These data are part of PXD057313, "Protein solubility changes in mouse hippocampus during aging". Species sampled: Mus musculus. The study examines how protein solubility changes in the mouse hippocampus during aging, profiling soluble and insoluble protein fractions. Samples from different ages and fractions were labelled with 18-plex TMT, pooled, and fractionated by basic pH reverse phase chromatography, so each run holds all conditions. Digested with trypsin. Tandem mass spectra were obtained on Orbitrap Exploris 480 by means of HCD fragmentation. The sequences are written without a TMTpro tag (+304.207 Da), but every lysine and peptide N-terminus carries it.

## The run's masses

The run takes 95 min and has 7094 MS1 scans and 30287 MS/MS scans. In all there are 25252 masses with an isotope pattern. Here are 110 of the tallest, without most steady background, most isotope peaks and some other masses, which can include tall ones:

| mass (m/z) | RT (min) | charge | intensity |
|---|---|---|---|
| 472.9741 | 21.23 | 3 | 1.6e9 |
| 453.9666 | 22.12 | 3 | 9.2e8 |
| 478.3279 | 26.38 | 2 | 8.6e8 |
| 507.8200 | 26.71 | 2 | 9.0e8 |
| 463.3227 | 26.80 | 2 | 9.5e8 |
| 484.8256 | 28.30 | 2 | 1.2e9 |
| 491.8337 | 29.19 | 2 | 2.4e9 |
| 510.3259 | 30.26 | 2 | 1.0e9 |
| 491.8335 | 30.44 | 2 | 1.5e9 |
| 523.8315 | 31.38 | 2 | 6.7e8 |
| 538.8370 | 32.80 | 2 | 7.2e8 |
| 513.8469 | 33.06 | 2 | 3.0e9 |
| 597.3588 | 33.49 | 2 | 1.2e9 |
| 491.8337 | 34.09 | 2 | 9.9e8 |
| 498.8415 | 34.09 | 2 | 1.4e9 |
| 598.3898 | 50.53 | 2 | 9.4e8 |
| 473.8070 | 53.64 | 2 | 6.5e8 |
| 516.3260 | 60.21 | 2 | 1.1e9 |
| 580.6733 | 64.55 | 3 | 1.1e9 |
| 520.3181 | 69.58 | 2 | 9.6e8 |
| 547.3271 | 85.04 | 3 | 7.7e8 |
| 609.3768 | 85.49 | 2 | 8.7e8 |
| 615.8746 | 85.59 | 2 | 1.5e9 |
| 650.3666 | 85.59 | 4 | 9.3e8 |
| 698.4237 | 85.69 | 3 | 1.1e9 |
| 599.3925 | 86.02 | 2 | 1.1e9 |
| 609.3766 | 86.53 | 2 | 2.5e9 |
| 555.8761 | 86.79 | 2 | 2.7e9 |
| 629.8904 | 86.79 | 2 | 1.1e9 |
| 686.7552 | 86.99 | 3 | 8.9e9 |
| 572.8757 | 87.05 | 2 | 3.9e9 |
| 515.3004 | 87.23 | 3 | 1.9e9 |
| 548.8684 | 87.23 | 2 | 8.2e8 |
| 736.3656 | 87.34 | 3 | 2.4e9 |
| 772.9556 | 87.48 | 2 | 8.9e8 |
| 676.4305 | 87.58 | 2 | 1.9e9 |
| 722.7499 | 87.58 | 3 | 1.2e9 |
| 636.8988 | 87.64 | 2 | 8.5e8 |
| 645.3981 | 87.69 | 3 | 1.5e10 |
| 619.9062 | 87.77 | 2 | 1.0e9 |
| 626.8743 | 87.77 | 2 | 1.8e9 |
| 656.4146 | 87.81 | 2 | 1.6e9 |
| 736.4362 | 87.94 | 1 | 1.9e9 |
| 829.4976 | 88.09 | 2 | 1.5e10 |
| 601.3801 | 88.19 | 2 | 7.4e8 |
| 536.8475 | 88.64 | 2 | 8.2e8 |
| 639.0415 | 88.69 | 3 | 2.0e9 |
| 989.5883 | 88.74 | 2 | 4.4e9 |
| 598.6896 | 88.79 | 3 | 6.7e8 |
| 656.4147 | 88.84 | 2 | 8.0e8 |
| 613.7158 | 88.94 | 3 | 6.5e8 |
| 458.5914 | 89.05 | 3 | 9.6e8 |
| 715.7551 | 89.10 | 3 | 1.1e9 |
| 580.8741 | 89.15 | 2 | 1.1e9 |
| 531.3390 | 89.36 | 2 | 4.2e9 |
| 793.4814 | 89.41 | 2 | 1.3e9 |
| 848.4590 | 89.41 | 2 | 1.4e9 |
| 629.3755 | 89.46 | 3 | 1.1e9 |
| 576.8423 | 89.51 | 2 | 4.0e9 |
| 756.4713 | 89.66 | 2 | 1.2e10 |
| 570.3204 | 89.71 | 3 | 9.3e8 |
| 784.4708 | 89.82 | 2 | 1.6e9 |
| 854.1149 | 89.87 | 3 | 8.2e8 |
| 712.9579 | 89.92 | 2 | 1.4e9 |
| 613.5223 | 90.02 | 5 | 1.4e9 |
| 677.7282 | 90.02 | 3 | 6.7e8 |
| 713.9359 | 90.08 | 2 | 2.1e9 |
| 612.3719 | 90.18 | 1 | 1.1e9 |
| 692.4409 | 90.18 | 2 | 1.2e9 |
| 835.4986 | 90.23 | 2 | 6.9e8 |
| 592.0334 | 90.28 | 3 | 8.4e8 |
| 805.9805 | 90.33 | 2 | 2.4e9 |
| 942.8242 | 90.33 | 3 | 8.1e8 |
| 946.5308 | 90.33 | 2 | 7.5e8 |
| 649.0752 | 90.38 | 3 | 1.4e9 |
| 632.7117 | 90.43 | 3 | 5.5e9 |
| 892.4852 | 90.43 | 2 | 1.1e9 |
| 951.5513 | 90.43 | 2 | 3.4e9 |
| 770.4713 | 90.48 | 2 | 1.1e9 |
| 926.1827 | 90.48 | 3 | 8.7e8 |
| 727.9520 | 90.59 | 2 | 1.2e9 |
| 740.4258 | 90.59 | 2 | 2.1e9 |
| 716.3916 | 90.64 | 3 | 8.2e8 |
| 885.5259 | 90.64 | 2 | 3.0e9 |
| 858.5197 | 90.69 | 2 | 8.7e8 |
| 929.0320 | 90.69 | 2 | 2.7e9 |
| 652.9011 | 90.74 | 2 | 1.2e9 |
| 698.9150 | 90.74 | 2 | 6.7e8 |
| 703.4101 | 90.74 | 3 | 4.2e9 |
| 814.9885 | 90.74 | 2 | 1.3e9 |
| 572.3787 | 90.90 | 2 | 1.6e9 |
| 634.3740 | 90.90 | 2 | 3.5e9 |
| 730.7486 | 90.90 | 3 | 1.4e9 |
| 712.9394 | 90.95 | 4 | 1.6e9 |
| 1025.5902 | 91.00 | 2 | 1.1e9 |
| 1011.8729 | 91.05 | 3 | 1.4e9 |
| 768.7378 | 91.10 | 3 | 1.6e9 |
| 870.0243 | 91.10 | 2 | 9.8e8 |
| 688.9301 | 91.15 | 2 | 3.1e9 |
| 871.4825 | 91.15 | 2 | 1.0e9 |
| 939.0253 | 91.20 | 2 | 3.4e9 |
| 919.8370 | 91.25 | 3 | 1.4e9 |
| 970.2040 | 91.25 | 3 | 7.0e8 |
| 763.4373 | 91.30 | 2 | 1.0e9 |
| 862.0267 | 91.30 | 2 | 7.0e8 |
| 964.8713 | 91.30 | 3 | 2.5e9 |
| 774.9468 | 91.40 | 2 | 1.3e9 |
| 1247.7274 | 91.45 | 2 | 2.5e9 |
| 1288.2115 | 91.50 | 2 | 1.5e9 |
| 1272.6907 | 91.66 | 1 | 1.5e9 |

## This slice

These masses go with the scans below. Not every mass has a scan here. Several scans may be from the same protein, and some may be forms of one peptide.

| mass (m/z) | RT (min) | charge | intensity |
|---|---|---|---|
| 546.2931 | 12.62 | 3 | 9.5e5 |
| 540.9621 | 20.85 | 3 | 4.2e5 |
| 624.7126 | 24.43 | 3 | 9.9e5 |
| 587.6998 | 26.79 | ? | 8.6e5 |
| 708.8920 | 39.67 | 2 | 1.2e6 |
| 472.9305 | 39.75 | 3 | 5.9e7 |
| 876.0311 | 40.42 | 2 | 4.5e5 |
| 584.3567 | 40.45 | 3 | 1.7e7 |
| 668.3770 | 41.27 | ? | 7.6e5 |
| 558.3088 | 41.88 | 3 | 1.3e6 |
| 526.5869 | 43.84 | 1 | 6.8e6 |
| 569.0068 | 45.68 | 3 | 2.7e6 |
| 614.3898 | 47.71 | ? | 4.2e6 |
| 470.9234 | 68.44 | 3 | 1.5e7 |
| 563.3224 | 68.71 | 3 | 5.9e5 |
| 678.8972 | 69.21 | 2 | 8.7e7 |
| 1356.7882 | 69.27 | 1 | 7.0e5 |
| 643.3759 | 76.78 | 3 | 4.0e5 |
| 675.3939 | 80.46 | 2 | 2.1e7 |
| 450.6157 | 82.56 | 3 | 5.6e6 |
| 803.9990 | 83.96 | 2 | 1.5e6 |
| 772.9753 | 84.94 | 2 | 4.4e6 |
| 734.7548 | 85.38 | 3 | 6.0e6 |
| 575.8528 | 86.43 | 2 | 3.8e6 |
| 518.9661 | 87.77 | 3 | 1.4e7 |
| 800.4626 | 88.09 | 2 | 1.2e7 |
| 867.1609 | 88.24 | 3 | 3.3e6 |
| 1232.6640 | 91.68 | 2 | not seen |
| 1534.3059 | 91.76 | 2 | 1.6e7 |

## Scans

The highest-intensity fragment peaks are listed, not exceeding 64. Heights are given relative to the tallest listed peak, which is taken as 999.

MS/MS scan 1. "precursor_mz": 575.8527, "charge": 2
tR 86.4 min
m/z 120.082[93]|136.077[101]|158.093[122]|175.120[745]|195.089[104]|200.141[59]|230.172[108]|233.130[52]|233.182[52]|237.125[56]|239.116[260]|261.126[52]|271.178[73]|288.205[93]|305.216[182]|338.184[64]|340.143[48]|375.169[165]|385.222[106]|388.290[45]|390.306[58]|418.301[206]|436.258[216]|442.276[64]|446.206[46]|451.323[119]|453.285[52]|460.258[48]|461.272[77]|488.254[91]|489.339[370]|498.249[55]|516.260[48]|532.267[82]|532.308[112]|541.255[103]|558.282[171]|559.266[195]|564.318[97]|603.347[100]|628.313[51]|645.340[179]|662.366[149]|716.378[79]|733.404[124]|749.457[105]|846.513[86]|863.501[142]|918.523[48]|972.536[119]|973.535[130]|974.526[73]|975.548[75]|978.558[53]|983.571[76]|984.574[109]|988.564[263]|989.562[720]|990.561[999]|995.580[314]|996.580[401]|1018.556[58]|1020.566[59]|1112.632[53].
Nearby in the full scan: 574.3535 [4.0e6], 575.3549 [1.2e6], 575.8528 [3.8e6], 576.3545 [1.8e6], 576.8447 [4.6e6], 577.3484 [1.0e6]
Fragment assignments:
- 175.12: y1
- 288.21: y2
- 662.37: y5
- 733.40: y6
- 418.30: b1
- 489.34: b2
- 749.46: b4
- 863.50: b5
- 158.09: y1-NH3
- 271.18: y2-NH3
- 385.22: y3-NH3
- 645.34: y5-NH3
- 716.38: y6-NH3
- 390.31: a1
- 375.17: internal PYN
- 446.21: internal APYN
- 488.25: internal PYNI
- 136.08: immonium Y
- 305.22: whole tag
Matches: {"LAPYNIR": 0.95}
Source protein: Zinc finger protein 185 (Znf185, Q62394)

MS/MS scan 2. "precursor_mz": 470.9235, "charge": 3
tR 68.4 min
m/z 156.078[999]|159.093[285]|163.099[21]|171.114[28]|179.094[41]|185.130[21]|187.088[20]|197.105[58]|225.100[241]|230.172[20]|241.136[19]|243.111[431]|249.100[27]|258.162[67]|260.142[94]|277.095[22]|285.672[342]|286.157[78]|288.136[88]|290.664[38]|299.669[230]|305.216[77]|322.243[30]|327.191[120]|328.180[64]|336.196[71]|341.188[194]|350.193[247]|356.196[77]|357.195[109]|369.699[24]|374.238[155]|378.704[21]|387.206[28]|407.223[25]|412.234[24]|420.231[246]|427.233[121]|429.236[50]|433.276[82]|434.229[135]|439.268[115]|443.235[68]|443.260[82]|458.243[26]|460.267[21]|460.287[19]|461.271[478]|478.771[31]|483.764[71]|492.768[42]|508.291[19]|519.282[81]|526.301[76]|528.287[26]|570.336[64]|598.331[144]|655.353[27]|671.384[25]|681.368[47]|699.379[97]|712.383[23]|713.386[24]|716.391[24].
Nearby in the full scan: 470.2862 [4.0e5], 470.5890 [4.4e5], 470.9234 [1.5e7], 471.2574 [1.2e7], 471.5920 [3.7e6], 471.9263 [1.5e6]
Fragment assignments: no assignments
Matches: unassigned

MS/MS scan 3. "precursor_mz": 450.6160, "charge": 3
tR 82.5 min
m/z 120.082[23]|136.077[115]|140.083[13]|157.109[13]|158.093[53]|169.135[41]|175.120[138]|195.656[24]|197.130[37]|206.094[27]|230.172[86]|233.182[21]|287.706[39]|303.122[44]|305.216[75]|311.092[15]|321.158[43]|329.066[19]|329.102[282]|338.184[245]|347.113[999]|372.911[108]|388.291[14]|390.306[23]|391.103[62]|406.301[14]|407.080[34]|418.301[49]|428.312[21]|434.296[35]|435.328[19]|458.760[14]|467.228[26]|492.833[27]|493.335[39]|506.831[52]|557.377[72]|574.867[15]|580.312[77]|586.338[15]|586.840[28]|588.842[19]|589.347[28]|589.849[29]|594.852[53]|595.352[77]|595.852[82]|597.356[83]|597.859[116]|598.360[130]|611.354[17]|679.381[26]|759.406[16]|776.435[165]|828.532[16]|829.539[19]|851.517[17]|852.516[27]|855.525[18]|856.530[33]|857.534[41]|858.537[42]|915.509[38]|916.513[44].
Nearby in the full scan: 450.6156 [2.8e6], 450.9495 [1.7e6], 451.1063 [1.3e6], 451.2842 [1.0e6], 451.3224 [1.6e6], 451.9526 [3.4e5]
Fragment assignments:
- 175.12: y1
- 338.18: y2
- 467.23: y3
- 580.31: y4
- 679.38: y5
- 776.44: y6
- 418.30: b1
- 287.71: b2^2
- 506.83: b6^2
- 157.11: y1-H2O
- 158.09: y1-NH3
- 321.16: y2-NH3
- 759.41: y6-NH3
- 915.51: y7-NH3
- 557.38: b2-NH3
- 390.31: a1
- 136.08: immonium Y
- 305.22: whole tag
- 916.51: y7-NH3 iso1
Matches: {"IRPVLEYR": 0.99}
Source protein: Cap-specific mRNA (nucleoside-2'-O-)-methyltransferase 1 (Cmtr1, Q9DBC3)

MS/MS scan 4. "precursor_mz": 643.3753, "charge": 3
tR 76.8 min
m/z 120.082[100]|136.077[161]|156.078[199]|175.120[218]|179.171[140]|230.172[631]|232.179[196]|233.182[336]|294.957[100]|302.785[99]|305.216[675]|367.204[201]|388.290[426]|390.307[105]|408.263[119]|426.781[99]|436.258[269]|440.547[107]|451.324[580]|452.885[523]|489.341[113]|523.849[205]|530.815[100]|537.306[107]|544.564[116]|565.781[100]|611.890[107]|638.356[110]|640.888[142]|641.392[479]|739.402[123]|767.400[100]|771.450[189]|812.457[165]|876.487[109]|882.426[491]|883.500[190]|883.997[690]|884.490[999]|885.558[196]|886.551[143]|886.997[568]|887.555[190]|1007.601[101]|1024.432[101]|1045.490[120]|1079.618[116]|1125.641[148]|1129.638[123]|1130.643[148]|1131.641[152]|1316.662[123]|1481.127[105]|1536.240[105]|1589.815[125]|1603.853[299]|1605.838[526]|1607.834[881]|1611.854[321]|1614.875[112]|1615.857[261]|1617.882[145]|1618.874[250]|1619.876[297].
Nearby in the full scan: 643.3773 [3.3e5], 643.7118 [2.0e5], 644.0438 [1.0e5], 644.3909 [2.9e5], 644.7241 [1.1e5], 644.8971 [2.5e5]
Fragment assignments:
- 451.32: y1
- 523.85: y3^2
- 436.26: b1
- 537.31: b2
- 638.36: b3
- 767.40: b4
- 882.43: b5
- 1045.49: b6
- 739.40: b7^2
- 408.26: a1
- 136.08: immonium Y
- 305.22: whole tag
Matches: {"MTTEDYKK": 0.99}
Source protein: Zinc finger protein 185 (Znf185, Q62394)

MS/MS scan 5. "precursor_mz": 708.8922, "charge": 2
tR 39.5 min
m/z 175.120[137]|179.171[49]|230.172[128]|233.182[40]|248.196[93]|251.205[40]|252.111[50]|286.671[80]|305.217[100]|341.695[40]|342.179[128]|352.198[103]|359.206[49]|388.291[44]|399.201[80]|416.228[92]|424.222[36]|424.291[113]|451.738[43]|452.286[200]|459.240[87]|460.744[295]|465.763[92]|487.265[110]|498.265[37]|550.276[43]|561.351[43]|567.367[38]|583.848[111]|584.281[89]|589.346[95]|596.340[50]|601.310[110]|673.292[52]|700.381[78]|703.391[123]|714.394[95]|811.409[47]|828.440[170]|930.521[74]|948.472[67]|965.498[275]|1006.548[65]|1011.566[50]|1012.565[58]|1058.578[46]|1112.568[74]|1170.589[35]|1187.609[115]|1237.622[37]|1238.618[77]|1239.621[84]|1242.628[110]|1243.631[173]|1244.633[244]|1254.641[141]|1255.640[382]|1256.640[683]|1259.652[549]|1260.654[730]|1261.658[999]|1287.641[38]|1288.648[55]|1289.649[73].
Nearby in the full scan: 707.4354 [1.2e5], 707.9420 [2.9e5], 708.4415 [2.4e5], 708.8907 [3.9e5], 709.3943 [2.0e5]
Fragment assignments:
- 175.12: y1
- 359.21: y3
- 416.23: y4
- 487.27: y5
- 601.31: y6
- 714.39: y7
- 828.44: y8
- 965.50: y9
- 452.29: b1
- 589.35: b2
- 703.39: b3
- 930.52: b5
- 465.76: b5^2
- 1058.58: b7
- 342.18: y3-NH3
- 399.20: y4-NH3
- 584.28: y6-NH3
- 811.41: y8-NH3
- 948.47: y9-NH3
- 424.29: a1
- 561.35: a2
- 700.38: p-NH3^2
- 305.22: whole tag
Matches: {"FHNLNAGPSR": 0.99}
Source protein: Glycerol-3-phosphate dehydrogenase, mitochondrial (Gpd2, Q64521)

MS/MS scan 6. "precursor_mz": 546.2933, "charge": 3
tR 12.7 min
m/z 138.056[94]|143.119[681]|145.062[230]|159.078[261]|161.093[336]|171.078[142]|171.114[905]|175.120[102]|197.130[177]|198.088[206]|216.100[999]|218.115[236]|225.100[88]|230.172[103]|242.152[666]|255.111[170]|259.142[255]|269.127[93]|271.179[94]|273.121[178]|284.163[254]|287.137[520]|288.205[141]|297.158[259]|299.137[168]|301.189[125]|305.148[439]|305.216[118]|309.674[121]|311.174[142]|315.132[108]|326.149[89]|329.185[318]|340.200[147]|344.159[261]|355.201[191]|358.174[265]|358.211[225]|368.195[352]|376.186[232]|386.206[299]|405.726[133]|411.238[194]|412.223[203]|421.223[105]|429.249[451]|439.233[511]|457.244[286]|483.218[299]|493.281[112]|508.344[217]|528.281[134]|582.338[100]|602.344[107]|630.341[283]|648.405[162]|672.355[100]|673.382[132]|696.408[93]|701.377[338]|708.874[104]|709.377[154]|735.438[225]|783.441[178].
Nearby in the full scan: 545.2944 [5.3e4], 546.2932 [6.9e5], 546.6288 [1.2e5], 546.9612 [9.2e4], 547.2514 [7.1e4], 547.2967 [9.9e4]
Fragment assignments:
- 508.34: y2
- 493.28: b2
- 630.34: b3
- 701.38: b4
- 648.41: y4-CH4SO
- 602.34: a3
- 673.38: a4
- 305.22: whole tag
Matches: {"MGHAHSGM[+15.9949]GK": 0.65, "MGHAH[+15.9949]SGMGK": 0.15, "M[+15.9949]GHAHSGMGK": 0.05}
Source protein: Synapsin-1 (Syn1, O88935)

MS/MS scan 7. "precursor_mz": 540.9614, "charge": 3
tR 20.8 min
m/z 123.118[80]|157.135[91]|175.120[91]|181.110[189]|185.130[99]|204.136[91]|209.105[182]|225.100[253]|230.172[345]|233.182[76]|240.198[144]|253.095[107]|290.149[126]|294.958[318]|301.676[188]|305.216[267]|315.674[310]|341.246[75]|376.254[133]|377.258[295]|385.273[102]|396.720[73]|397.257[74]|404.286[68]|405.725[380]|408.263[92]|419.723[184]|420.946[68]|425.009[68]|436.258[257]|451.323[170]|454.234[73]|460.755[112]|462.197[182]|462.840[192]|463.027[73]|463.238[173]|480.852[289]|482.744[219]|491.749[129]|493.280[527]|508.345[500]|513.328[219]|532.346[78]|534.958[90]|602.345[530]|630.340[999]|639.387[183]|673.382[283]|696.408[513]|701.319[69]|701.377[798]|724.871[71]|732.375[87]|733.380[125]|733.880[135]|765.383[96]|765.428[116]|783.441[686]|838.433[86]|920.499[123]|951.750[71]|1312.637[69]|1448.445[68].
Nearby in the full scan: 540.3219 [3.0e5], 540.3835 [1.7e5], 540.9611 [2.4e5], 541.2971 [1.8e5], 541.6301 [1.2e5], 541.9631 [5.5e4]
Fragment assignments:
- 451.32: y1
- 508.35: y2
- 639.39: y3
- 696.41: y4
- 783.44: y5
- 920.50: y6
- 460.76: y6^2
- 436.26: b1
- 493.28: b2
- 630.34: b3
- 315.67: b3^2
- 701.38: b4
- 838.43: b5
- 419.72: b5^2
- 463.24: b6^2
- 491.75: b7^2
- 765.43: y5-H2O
- 454.23: b6-H2O^2
- 482.74: b7-H2O^2
- 408.26: a1
- 602.35: a3
- 673.38: a4
- 534.96: p-H2O^3
- 181.11: internal HA-CO
- 209.11: internal HA
- 225.10: internal HS
- 305.22: whole tag
Matches: {"MGHAHSGMGK": 0.99}
Source protein: Synapsin-1 (Syn1, O88935)

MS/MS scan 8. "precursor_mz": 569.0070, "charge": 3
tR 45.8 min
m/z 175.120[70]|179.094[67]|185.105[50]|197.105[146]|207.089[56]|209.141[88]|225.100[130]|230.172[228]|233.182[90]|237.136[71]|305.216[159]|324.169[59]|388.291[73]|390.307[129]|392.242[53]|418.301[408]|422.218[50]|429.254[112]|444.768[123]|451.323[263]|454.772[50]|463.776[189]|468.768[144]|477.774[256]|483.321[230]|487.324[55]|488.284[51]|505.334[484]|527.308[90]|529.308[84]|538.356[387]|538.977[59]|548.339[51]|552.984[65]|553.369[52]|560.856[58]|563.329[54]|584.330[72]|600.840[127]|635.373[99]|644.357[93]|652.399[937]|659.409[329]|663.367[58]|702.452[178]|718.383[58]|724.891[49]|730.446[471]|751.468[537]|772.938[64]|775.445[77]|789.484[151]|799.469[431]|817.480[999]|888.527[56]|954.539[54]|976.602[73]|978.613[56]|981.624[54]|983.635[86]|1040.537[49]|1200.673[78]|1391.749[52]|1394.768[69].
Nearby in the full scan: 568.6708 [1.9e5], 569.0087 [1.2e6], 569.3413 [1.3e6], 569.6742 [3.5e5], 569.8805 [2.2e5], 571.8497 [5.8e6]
Fragment assignments:
- 451.32: y1
- 538.36: y2
- 652.40: y3
- 751.47: y4
- 888.53: y5
- 444.77: y5^2
- 488.28: y6^2
- 1200.67: y9
- 600.84: y9^2
- 644.36: y10^2
- 418.30: b1
- 505.33: b2
- 659.41: b4
- 730.45: b5
- 817.48: b6
- 954.54: b7
- 477.77: b7^2
- 527.31: b8^2
- 584.33: b9^2
- 635.37: y3-NH3
- 487.32: b2-H2O
- 799.47: b6-H2O
- 468.77: b7-H2O^2
- 390.31: a1
- 702.45: a5
- 789.48: a6
- 563.33: p-NH3^3
- 197.11: internal SH-CO
- 207.09: internal SH-H2O
- 209.14: internal HV-CO
- 225.10: internal SH
- 237.14: internal HV
- 324.17: internal SHV
- 305.22: whole tag
Matches: {"ISPGASHVNSK": 0.99}
Source protein: Opioid growth factor receptor-like protein 1 (Ogfrl1, Q8VE52)

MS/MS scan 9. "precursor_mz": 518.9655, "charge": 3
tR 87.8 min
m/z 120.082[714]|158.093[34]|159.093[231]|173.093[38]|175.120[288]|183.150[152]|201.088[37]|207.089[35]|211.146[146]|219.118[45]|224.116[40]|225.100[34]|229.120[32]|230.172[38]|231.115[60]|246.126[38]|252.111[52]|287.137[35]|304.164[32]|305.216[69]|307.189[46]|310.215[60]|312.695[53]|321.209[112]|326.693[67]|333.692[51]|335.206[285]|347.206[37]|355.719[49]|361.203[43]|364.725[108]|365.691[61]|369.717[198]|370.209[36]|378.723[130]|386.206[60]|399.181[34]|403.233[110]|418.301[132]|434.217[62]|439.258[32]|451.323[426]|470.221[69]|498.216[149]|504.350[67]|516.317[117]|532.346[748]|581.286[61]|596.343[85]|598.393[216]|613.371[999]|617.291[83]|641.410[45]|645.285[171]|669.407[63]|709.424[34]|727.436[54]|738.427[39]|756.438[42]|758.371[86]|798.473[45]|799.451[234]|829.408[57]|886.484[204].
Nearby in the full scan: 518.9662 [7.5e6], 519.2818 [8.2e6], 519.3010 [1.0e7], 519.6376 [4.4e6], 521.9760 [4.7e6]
Fragment assignments:
- 175.12: y1
- 304.16: y2
- 403.23: y3
- 516.32: y4
- 613.37: y5
- 307.19: y5^2
- 799.45: y6
- 886.48: y7
- 418.30: b1
- 532.35: b2
- 669.41: b3
- 335.21: b3^2
- 756.44: b4
- 378.72: b4^2
- 158.09: y1-NH3
- 287.14: y2-NH3
- 386.21: y3-NH3
- 596.34: y5-NH3
- 326.69: b3-NH3^2
- 738.43: b4-H2O
- 369.72: b4-H2O^2
- 370.21: b4-NH3^2
- 504.35: a2
- 641.41: a3
- 183.15: internal PI-CO
- 207.09: internal HS-H2O
- 211.15: internal PI
- 224.12: internal NH-CO
- 225.10: internal HS
- 229.12: internal VE
- 252.11: internal NH
- 310.22: internal PIV
- 439.26: internal PIVE
- 159.09: immonium W
- 305.22: whole tag
Matches: {"LNHSWPIVER": 0.99}
Source protein: SURP and G-patch domain-containing protein 2 (Sugp2, Q8CH09)

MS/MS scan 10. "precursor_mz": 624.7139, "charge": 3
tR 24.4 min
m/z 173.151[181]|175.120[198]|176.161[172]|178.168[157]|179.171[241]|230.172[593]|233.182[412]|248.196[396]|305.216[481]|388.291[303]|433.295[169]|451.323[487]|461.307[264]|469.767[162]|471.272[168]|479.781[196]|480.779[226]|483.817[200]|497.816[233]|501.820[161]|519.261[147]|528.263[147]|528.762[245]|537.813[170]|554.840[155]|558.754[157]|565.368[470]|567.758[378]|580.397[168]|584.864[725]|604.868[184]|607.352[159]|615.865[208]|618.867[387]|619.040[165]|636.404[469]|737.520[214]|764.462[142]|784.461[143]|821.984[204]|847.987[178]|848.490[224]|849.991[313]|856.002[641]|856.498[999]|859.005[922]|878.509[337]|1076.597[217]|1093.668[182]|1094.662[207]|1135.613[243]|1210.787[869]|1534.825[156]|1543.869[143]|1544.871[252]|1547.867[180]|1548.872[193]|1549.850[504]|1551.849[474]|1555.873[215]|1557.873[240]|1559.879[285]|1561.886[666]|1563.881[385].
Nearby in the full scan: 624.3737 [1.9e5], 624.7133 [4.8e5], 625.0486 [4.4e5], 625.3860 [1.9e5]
Fragment assignments:
- 451.32: y1
- 565.37: y2
- 636.40: y3
- 764.46: y4
- 878.51: y5
- 1135.61: y7
- 737.52: b1
- 433.30: b2^2
- 497.82: b3^2
- 554.84: b4^2
- 618.87: b5^2
- 619.04: p-NH3^3
- 305.22: whole tag
Matches: {"KQENQANK": 0.99}
Source protein: DnaJ homolog subfamily C member 30, mitochondrial (Dnajc30, P59041)

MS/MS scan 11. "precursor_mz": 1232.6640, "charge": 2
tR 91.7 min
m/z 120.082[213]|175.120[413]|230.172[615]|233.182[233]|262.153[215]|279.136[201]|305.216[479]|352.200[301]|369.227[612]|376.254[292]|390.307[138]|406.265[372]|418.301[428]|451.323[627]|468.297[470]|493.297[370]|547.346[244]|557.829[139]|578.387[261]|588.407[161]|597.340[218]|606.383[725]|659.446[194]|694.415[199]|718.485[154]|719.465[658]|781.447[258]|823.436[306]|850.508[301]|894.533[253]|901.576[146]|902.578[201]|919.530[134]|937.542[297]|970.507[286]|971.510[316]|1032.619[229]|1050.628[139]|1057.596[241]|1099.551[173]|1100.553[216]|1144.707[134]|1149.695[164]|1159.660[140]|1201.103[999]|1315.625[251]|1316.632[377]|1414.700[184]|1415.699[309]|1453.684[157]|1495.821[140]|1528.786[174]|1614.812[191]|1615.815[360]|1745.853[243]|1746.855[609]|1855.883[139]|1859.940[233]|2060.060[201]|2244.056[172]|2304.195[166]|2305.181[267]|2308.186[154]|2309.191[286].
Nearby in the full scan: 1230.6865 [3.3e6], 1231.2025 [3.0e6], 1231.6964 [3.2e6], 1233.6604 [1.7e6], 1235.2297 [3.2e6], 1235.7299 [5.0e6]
Fragment assignments:
- 175.12: y1
- 369.23: y3
- 468.30: y4
- 597.34: y5
- 823.44: y7
- 970.51: y8
- 1099.55: y9
- 1315.63: y11
- 1414.70: y12
- 1614.81: y14
- 1745.85: y15
- 406.27: b1
- 493.30: b2
- 606.38: b3
- 719.47: b4
- 850.51: b5
- 937.54: b6
- 1050.63: b7
- 1149.70: b8
- 352.20: y3-NH3
- 919.53: b6-H2O
- 1032.62: b7-H2O
- 578.39: a3
- 120.08: immonium F
- 305.22: whole tag
- 971.51: y8 iso1
- 1100.55: y9 iso1
- 1316.63: y11 iso1
- 1415.70: y12 iso1
- 1615.82: y14 iso1
Matches: {"TSLIMSLVSEEFPEEVPPR": 0.99}
Source protein: Mitochondrial Rho GTPase 1 (Rhot1, Q8BG51)

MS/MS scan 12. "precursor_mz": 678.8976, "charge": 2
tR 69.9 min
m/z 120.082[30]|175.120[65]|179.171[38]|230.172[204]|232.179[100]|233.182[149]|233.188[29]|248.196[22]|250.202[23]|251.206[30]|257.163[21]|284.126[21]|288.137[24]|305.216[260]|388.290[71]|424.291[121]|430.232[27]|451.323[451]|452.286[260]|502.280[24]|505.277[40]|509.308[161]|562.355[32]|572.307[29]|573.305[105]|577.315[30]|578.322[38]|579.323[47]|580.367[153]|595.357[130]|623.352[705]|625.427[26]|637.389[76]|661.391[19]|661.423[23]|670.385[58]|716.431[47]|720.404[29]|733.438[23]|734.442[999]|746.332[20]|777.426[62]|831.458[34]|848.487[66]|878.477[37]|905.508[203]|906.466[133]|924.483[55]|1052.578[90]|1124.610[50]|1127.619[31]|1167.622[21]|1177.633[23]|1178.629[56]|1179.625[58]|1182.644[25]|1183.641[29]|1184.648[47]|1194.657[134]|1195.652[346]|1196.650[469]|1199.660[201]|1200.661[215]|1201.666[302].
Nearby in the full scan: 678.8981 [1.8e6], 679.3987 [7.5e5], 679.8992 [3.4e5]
Fragment assignments:
- 451.32: y1
- 580.37: y2
- 637.39: y3
- 734.44: y4
- 848.49: y5
- 905.51: y6
- 452.29: b1
- 509.31: b2
- 623.35: b3
- 720.40: b4
- 777.43: b5
- 906.47: b6
- 562.36: y2-H2O
- 716.43: y4-H2O
- 831.46: y5-NH3
- 424.29: a1
- 595.36: a3
- 878.48: a6
- 670.39: p-NH3^2
- 284.13: internal PGE
- 120.08: immonium F
- 305.22: whole tag
Matches: {"FGNPGEK": 0.99}
Source protein: Probable ATP-dependent RNA helicase DDX5 (Ddx5, Q61656)

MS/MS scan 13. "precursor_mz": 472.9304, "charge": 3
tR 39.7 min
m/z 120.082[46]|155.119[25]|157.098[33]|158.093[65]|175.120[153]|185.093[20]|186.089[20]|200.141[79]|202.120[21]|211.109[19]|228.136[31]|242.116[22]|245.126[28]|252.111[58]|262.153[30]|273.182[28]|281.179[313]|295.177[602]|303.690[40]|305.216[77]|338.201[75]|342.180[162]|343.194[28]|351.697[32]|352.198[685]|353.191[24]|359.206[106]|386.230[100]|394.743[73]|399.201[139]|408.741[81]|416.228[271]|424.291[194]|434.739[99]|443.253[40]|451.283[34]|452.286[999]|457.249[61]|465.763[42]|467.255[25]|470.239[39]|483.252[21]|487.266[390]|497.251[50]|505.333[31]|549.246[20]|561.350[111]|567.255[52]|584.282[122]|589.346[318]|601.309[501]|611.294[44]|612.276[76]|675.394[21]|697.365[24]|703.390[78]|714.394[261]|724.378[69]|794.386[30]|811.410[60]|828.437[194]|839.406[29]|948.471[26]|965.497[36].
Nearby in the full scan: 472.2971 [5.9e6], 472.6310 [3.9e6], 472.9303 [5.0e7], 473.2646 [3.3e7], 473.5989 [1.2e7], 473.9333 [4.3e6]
The same neutral mass as scan 5, at another charge and at about the same time. Recurring here: that scan's y1, y3, y4, y5, y6, y7, y8 and y9.
Fragment assignments:
- 175.12: y1
- 262.15: y2
- 359.21: y3
- 416.23: y4
- 487.27: y5
- 601.31: y6
- 714.39: y7
- 828.44: y8
- 965.50: y9
- 483.25: y9^2
- 452.29: b1
- 589.35: b2
- 295.18: b2^2
- 703.39: b3
- 352.20: b3^2
- 408.74: b4^2
- 465.76: b5^2
- 158.09: y1-NH3
- 245.13: y2-NH3
- 342.18: y3-NH3
- 399.20: y4-NH3
- 470.24: y5-NH3
- 584.28: y6-NH3
- 697.37: y7-NH3
- 811.41: y8-NH3
- 948.47: y9-NH3
- 343.19: b3-H2O^2
- 457.25: b5-NH3^2
- 424.29: a1
- 561.35: a2
- 675.39: a3
- 467.26: p-NH3^3
- 157.10: internal PS-CO
- 185.09: internal PS
- 186.09: internal NA
- 200.14: internal NL-CO
- 228.14: internal NL
- 242.12: internal GPS
- 252.11: internal HN
- 120.08: immonium F
- 305.22: whole tag
Matches: {"FHNLNAGPSR": 0.99}
Source protein: Glycerol-3-phosphate dehydrogenase, mitochondrial (Gpd2, Q64521)

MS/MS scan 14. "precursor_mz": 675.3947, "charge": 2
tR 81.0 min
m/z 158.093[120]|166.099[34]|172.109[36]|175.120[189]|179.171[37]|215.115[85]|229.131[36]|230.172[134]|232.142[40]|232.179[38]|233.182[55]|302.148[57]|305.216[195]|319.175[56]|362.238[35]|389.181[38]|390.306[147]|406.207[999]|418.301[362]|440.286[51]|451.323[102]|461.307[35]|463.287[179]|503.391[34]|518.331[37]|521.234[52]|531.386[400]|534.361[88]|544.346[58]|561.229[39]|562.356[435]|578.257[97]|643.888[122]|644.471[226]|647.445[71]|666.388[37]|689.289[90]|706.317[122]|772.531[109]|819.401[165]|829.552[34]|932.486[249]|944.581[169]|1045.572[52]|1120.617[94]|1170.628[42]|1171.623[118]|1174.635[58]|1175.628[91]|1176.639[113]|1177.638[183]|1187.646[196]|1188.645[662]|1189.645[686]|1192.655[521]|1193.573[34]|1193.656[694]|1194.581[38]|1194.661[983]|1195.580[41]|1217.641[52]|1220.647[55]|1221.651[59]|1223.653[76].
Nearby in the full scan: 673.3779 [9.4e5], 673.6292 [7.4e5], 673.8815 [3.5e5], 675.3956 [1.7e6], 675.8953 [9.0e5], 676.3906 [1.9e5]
Fragment assignments:
- 175.12: y1
- 232.14: y2
- 319.18: y3
- 406.21: y4
- 521.23: y5
- 578.26: y6
- 706.32: y7
- 819.40: y8
- 932.49: y9
- 418.30: b1
- 531.39: b2
- 644.47: b3
- 772.53: b4
- 829.55: b5
- 944.58: b6
- 158.09: y1-NH3
- 215.12: y2-NH3
- 302.15: y3-NH3
- 389.18: y4-NH3
- 561.23: y6-NH3
- 689.29: y7-NH3
- 390.31: a1
- 503.39: a2
- 666.39: p-H2O^2
- 305.22: whole tag
Matches: {"LLIQGDSSGR": 0.99}
Source protein: WD repeat-containing protein 7 (Wdr7, Q920I9)

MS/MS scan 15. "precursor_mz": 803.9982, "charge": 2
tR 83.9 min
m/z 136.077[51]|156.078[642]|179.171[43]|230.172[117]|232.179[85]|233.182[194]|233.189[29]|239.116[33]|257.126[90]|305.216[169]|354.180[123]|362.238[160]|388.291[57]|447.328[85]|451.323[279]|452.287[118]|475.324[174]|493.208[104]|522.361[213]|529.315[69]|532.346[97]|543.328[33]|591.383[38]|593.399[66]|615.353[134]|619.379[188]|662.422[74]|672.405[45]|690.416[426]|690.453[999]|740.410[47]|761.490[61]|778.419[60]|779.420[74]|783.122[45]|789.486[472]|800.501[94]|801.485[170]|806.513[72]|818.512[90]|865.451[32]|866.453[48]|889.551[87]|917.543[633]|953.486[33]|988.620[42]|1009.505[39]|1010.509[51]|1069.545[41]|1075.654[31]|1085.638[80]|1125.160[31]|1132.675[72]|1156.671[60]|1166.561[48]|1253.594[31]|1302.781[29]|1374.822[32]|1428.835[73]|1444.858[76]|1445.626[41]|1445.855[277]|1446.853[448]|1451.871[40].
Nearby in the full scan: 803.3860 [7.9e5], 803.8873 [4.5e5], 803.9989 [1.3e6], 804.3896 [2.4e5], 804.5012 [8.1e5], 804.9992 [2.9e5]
Fragment assignments:
- 451.32: y1
- 522.36: y2
- 593.40: y3
- 690.45: y4
- 818.51: y5
- 988.62: y7
- 1075.65: y8
- 1132.68: y9
- 362.24: b1
- 475.32: b2
- 532.35: b3
- 619.38: b4
- 690.42: b5
- 789.49: b6
- 917.54: b7
- 1085.64: b9
- 1156.67: b10
- 801.49: y5-NH3
- 672.41: b5-H2O
- 447.33: a2
- 591.38: a4
- 662.42: a5
- 761.49: a6
- 889.55: a7
- 305.22: whole tag
Matches: {"GIGSAVQPAAK": 0.99}
Source protein: BRCA2-interacting transcriptional repressor EMSY (Emsy, Q8BMB0)

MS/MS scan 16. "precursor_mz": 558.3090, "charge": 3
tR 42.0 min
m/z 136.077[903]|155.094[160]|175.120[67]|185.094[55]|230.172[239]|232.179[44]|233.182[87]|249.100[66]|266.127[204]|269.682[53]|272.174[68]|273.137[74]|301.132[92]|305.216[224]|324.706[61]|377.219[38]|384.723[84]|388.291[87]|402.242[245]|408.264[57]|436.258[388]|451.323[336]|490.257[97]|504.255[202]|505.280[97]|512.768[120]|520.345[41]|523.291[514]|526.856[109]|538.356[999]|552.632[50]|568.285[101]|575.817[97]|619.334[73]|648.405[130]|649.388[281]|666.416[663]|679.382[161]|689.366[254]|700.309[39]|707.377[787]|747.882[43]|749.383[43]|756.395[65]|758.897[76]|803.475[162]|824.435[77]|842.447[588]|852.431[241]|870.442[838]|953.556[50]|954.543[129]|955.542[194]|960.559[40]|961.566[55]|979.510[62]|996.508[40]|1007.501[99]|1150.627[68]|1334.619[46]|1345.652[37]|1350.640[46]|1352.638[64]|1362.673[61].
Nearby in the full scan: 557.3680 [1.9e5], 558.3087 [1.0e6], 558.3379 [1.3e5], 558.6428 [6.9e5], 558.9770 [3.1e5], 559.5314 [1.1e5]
Fragment assignments:
- 451.32: y1
- 538.36: y2
- 269.68: y2^2
- 666.42: y3
- 803.48: y4
- 402.24: y4^2
- 1150.63: y7
- 575.82: y7^2
- 619.33: y8^2
- 436.26: b1
- 523.29: b2
- 707.38: b4
- 870.44: b5
- 1007.50: b6
- 504.26: b6^2
- 568.29: b7^2
- 520.35: y2-H2O
- 648.41: y3-H2O
- 649.39: y3-NH3
- 324.71: y3-H2O^2
- 505.28: b2-H2O
- 689.37: b4-H2O
- 852.43: b5-H2O
- 408.26: a1
- 679.38: a4
- 842.45: a5
- 979.51: a6
- 552.63: p-NH3^3
- 185.09: internal SP
- 266.13: internal HQ
- 273.14: internal YH-CO
- 301.13: internal YH
- 700.31: internal PSYHQS
- 136.08: immonium Y
- 305.22: whole tag
Matches: {"MSPSYHQSK": 0.99}
Source protein: Vacuolar protein sorting-associated protein 8 homolog (Vps8, Q0P5W1)

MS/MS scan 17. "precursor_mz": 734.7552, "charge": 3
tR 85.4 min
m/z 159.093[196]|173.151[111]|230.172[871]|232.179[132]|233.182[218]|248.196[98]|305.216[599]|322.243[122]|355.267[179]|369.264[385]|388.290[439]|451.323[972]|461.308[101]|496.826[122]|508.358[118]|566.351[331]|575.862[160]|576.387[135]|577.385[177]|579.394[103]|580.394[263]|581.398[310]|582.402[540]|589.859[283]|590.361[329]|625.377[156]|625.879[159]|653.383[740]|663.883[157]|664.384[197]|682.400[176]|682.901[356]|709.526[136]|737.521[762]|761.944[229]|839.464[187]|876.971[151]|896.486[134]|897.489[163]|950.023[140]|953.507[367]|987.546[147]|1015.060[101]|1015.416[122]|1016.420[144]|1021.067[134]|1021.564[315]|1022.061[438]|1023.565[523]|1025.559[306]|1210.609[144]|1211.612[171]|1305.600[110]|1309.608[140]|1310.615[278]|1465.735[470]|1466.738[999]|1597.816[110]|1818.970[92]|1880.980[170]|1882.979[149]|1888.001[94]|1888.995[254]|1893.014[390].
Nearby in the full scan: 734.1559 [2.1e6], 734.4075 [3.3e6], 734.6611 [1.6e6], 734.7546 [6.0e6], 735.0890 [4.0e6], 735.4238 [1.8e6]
Fragment assignments:
- 451.32: y1
- 566.35: y2
- 653.38: y3
- 839.46: y4
- 896.49: y5
- 953.51: y6
- 1210.61: y9
- 1465.74: y12
- 737.52: b1
- 369.26: b1^2
- 461.31: b3^2
- 496.83: b4^2
- 589.86: b6^2
- 625.38: b7^2
- 682.40: b9^2
- 709.53: a1
- 159.09: immonium W
- 305.22: whole tag
- 590.36: b6^2 iso1
- 625.88: b7^2 iso1
- 1211.61: y9 iso1
Matches: {"KPSAGEAGGWSDK": 0.99}
Source protein: CD99 antigen-like protein 2 (Cd99l2, Q8BIF0)

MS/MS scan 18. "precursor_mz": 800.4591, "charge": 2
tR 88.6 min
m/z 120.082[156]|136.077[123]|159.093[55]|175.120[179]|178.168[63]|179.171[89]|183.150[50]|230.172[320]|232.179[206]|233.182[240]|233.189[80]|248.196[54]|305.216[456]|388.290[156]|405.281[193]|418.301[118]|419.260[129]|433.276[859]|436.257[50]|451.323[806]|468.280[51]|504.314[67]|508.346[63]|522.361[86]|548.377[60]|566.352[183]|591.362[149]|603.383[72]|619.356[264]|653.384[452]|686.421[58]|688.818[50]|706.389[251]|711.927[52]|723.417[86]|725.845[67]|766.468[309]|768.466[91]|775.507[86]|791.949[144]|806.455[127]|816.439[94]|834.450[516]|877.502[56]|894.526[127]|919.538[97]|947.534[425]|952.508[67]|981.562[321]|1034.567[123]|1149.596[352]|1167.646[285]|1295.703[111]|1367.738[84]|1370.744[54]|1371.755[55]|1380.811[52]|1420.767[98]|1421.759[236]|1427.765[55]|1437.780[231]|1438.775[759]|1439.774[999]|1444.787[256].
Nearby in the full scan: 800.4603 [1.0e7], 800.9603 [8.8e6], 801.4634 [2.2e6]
Fragment assignments:
- 451.32: y1
- 566.35: y2
- 653.38: y3
- 766.47: y4
- 894.53: y5
- 981.56: y6
- 1167.65: y7
- 433.28: b1
- 619.36: b2
- 706.39: b3
- 834.45: b4
- 947.53: b5
- 1034.57: b6
- 1149.60: b7
- 877.50: y5-NH3
- 816.44: b4-H2O
- 405.28: a1
- 591.36: a2
- 806.46: a4
- 919.54: a5
- 791.95: p-NH3^2
- 159.09: immonium W
- 305.22: whole tag
Matches: {"QWSQLSDK": 0.99}
Source protein: Nucleolar transcription factor 1 (Ubtf, P25976)

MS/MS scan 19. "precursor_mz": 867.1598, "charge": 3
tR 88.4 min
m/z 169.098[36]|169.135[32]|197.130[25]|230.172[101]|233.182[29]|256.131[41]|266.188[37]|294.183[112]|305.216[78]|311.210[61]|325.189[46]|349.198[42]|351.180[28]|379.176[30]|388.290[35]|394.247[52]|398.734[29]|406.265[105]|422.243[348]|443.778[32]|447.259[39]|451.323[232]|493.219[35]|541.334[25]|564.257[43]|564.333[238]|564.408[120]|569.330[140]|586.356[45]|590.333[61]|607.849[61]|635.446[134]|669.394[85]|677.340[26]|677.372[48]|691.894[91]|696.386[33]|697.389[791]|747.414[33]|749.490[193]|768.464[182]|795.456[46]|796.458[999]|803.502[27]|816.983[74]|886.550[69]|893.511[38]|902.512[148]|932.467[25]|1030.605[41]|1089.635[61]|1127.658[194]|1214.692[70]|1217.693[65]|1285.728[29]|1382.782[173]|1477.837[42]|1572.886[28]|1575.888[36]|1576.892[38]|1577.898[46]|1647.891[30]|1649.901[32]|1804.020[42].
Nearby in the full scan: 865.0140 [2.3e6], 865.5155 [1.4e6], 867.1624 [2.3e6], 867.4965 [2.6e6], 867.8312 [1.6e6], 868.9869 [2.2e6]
Fragment assignments:
- 451.32: y1
- 564.41: y2
- 635.45: y3
- 749.49: y4
- 886.55: y5
- 443.78: y5^2
- 1030.61: y7
- 1127.66: y8
- 564.33: y8^2
- 1214.69: y9
- 607.85: y9^2
- 1285.73: y10
- 1382.78: y11
- 691.89: y11^2
- 1804.02: y15
- 902.51: y15^2
- 406.27: b1
- 569.33: b2
- 697.39: b3
- 796.46: b4
- 893.51: b5
- 1089.64: b7
- 1217.69: b8
- 747.41: y12-NH3^2
- 541.33: a2
- 669.39: a3
- 768.46: a4
- 169.10: internal PA
- 169.14: internal VP-CO
- 197.13: internal VP
- 256.13: internal PAS
- 294.18: internal VPP
- 325.19: internal QVP
- 379.18: internal PGSH
- 422.24: internal QVPP
- 493.22: internal PGSHN
- 564.26: internal PGSHNA
- 590.33: internal PPVQPA
- 305.22: whole tag
Matches: {"TYQVPPVQPASPGSHNALK": 0.99}
Source protein: WD repeat-containing protein 7 (Wdr7, Q920I9)

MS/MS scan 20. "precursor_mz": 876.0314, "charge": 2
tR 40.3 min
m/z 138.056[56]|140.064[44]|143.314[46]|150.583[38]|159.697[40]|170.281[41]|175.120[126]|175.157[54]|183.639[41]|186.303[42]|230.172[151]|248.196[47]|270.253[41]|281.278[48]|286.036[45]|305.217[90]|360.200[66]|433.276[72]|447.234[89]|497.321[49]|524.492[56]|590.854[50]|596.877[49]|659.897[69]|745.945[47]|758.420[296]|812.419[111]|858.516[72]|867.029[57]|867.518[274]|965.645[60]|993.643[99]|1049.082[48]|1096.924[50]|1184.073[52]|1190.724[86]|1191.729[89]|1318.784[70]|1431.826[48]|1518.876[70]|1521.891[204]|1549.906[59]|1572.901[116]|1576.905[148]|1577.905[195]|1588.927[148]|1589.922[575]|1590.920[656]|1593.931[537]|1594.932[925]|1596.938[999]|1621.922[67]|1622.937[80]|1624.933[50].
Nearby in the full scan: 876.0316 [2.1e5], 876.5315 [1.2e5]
Fragment assignments:
- 175.12: y1
- 360.20: y3
- 447.23: y4
- 758.42: y7
- 1190.72: y8
- 1318.78: y9
- 659.90: y9^2
- 433.28: b1
- 993.64: b3
- 1191.73: b5
- 965.65: a3
- 867.03: p-H2O^2
- 867.52: p-NH3^2
- 305.22: whole tag
Matches: {"QQKPTLSGQR": 0.99}
Source protein: eIF5-mimic protein 2 (Bzw1, Q9CQC6)

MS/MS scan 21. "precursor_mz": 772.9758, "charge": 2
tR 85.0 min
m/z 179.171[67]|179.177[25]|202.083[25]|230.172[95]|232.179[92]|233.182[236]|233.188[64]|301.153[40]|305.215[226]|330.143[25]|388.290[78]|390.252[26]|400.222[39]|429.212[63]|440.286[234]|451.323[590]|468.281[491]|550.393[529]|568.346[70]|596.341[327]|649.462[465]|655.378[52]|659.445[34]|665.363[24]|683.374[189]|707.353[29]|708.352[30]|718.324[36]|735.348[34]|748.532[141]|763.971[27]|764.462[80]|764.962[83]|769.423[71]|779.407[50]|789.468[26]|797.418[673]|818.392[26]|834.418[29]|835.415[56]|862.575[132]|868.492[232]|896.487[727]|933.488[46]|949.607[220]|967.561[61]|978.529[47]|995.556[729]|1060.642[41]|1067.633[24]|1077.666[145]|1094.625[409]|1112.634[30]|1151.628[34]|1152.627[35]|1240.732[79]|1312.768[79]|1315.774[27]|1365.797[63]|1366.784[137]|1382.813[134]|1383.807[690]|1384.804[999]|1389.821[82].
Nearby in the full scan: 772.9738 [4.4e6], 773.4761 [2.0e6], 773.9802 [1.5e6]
Fragment assignments:
- 451.32: y1
- 550.39: y2
- 649.46: y3
- 748.53: y4
- 862.58: y5
- 949.61: y6
- 1077.67: y7
- 468.28: b1
- 596.34: b2
- 683.37: b3
- 797.42: b4
- 896.49: b5
- 995.56: b6
- 1094.63: b7
- 1060.64: y7-NH3
- 665.36: b3-H2O
- 779.41: b4-H2O
- 978.53: b6-NH3
- 440.29: a1
- 568.35: a2
- 655.38: a3
- 769.42: a4
- 868.49: a5
- 967.56: a6
- 763.97: p-H2O^2
- 764.46: p-NH3^2
- 202.08: internal SN
- 301.15: internal SNV
- 330.14: internal QSN
- 400.22: internal SNVV
- 429.21: internal QSNV
- 305.22: whole tag
- 764.96: p-NH3^2 iso1
Matches: {"YQSNVVVK": 0.99}
Source protein: Noelin-2 (Olfm2, Q8BM13)

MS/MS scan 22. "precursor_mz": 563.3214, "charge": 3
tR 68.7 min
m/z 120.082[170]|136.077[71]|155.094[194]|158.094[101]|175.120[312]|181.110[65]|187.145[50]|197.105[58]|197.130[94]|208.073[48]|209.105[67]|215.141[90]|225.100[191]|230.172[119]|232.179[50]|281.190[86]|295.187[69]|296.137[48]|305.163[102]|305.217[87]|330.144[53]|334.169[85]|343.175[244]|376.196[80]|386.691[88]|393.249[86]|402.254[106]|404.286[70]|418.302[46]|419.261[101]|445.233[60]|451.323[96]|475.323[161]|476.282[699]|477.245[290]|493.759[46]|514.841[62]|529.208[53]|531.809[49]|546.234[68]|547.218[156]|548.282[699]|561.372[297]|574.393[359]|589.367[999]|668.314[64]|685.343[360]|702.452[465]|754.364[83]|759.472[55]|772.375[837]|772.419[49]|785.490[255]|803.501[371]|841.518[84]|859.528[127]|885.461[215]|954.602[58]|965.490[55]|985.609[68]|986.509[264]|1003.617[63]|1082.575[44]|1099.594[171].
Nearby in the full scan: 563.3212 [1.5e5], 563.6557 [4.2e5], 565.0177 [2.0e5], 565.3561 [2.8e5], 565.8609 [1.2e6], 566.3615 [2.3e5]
Fragment assignments:
- 175.12: y1
- 376.20: y3
- 477.25: y4
- 548.28: y5
- 685.34: y6
- 343.18: y6^2
- 772.38: y7
- 386.69: y7^2
- 885.46: y8
- 986.51: y9
- 493.76: y9^2
- 1099.59: y10
- 419.26: b1
- 476.28: b2
- 589.37: b3
- 702.45: b4
- 803.50: b5
- 1003.62: b7
- 158.09: y1-NH3
- 668.31: y6-NH3
- 334.17: y6-H2O^2
- 754.36: y7-H2O
- 1082.58: y10-NH3
- 785.49: b5-H2O
- 985.61: b7-H2O
- 561.37: a3
- 181.11: internal HA-CO
- 187.15: internal LT-CO
- 197.11: internal SH-CO
- 197.13: internal LT-H2O
- 209.11: internal HA
- 215.14: internal LT
- 225.10: internal SH
- 296.14: internal SHA
- 305.22: whole tag
Matches: {"NGILTISHATSNR": 0.99}
Source protein: Arf-GAP with SH3 domain, ANK repeat and PH domain-containing protein 1 (Asap1, Q9QWY8)

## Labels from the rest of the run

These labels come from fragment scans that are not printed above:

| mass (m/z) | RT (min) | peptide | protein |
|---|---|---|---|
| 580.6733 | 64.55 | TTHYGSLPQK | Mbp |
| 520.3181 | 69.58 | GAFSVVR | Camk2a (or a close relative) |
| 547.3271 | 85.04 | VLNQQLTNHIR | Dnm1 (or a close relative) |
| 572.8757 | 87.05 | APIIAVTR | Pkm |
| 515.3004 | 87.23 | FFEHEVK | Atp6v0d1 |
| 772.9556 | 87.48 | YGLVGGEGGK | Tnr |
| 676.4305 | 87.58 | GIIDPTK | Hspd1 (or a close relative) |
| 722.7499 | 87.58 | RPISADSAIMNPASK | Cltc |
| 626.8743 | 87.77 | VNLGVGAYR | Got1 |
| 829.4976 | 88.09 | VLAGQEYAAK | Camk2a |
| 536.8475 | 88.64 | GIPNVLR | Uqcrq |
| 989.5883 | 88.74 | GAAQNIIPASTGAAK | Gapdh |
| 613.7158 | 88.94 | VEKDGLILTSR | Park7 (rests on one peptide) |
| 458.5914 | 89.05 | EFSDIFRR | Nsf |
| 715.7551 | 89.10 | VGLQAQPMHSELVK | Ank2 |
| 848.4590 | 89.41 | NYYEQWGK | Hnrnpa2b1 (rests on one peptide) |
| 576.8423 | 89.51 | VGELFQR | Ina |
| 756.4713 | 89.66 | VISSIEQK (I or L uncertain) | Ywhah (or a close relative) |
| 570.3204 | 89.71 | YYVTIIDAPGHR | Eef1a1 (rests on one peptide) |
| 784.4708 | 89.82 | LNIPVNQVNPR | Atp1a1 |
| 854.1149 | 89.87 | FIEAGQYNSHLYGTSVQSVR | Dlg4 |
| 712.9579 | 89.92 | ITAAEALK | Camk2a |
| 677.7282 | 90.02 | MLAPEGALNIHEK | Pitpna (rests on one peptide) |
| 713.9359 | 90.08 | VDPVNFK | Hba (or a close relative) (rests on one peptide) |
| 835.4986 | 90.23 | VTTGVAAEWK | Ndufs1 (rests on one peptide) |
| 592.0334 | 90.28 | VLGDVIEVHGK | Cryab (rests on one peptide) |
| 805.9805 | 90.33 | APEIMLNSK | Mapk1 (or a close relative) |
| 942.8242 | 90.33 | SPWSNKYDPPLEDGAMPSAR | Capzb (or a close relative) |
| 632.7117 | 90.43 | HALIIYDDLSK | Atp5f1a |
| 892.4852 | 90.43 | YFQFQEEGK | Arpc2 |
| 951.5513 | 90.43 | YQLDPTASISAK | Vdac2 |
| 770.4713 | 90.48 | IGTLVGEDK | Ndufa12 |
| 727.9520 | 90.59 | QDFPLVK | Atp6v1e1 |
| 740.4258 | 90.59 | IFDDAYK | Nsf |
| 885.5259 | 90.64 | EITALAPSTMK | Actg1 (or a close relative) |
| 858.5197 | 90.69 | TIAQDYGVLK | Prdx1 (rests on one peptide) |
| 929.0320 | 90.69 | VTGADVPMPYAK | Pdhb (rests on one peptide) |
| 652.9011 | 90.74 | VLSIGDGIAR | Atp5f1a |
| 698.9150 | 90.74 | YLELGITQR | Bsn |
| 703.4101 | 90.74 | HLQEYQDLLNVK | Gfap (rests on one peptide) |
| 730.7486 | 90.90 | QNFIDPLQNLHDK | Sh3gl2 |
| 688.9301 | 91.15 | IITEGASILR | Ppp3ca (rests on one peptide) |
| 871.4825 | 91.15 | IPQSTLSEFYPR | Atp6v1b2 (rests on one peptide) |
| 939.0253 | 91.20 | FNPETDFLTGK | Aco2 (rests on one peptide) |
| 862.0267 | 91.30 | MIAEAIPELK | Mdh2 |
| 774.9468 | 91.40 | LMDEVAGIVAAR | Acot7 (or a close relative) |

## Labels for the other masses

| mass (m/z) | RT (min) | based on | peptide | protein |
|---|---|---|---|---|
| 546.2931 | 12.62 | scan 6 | MGHAHSGM[+15.9949]GK (site uncertain) | Syn1 |
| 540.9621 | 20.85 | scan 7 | MGHAHSGMGK | Syn1 |
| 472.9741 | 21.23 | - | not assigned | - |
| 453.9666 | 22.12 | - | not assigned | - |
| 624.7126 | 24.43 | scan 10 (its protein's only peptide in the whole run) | KQENQANK | Dnajc30 (rests on one peptide) |
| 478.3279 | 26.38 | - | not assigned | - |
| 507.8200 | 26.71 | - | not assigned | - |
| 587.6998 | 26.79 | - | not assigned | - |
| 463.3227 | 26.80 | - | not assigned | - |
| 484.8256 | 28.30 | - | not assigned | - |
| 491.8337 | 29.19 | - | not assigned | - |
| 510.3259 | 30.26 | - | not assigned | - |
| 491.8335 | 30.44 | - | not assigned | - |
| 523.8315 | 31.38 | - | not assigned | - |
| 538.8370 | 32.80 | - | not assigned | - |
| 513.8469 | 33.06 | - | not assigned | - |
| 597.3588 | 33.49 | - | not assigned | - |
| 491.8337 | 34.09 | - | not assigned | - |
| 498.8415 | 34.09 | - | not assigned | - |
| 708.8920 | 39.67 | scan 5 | FHNLNAGPSR | Gpd2 |
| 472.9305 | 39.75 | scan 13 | FHNLNAGPSR | Gpd2 |
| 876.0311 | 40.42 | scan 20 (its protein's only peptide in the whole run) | QQKPTLSGQR | Bzw1 (rests on one peptide) |
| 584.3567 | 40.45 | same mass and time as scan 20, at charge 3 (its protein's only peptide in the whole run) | QQKPTLSGQR | Bzw1 (rests on one peptide) |
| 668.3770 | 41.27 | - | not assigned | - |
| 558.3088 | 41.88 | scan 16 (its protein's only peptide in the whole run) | MSPSYHQSK | Vps8 (rests on one peptide) |
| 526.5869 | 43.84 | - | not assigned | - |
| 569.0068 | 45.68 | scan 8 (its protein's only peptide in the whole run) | ISPGASHVNSK | Ogfrl1 (rests on one peptide) |
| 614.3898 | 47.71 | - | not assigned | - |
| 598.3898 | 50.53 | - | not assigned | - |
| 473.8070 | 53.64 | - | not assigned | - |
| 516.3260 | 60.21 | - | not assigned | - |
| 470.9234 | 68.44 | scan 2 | not assigned | - |
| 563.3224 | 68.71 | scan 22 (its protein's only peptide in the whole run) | NGILTISHATSNR | Asap1 (rests on one peptide) |
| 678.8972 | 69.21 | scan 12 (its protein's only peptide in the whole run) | FGNPGEK | Ddx5 (rests on one peptide) |
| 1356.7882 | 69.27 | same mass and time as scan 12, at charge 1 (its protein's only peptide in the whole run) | FGNPGEK | Ddx5 (rests on one peptide) |
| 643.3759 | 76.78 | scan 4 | MTTEDYKK | Znf185 |
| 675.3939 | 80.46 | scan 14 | LLIQGDSSGR | Wdr7 |
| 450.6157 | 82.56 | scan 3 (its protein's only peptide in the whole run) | IRPVLEYR | Cmtr1 (rests on one peptide) |
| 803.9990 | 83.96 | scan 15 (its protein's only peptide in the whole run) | GIGSAVQPAAK | Emsy (rests on one peptide) |
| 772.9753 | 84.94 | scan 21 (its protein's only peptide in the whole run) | YQSNVVVK | Olfm2 (rests on one peptide) |
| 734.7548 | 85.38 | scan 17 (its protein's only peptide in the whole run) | KPSAGEAGGWSDK | Cd99l2 (rests on one peptide) |
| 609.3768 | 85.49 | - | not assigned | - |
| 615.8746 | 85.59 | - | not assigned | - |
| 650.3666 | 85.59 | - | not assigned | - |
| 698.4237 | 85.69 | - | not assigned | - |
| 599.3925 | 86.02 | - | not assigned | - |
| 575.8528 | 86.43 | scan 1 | LAPYNIR | Znf185 |
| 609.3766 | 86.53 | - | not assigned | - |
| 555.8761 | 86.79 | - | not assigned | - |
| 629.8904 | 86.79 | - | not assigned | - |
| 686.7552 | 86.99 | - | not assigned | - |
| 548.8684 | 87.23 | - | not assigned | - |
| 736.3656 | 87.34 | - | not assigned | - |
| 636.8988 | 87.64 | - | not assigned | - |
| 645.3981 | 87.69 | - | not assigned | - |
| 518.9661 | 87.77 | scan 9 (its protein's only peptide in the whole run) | LNHSWPIVER | Sugp2 (rests on one peptide) |
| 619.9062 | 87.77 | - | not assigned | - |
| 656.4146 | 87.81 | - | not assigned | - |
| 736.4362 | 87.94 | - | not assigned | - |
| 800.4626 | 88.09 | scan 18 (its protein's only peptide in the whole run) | QWSQLSDK | Ubtf (rests on one peptide) |
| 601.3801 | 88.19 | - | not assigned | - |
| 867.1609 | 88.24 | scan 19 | TYQVPPVQPASPGSHNALK | Wdr7 |
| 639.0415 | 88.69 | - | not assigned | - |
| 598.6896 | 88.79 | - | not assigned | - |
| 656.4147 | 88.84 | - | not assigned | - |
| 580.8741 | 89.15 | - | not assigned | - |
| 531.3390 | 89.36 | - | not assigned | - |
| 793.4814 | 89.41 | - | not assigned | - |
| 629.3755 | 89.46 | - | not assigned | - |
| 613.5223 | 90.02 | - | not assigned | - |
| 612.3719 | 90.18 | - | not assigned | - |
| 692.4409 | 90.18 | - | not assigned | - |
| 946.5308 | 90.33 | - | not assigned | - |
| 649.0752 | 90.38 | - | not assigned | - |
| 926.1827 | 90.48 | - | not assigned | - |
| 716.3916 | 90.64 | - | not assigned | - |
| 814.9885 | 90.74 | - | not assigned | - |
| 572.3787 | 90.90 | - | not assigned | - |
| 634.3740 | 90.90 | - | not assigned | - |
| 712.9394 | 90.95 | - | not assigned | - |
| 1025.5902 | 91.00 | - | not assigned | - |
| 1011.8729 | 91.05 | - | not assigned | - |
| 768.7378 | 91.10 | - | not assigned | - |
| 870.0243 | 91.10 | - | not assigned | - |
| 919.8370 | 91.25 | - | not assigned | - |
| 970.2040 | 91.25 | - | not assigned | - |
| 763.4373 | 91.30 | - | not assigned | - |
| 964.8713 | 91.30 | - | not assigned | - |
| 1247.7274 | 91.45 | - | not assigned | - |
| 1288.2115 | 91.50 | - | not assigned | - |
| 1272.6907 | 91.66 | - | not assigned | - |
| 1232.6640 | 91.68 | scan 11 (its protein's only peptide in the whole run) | TSLIMSLVSEEFPEEVPPR | Rhot1 (rests on one peptide) |
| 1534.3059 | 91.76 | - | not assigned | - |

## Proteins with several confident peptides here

- Scans 1 and 4: 2 peptides of Zinc finger protein 185 (Znf185, Q62394). These scans cover residues 1-15 of its 352 residues.
- Scans 14 and 19: 2 peptides of WD repeat-containing protein 7 (Wdr7, Q920I9). These scans cover residues 343-352 and 1445-1463 of its 1489 residues.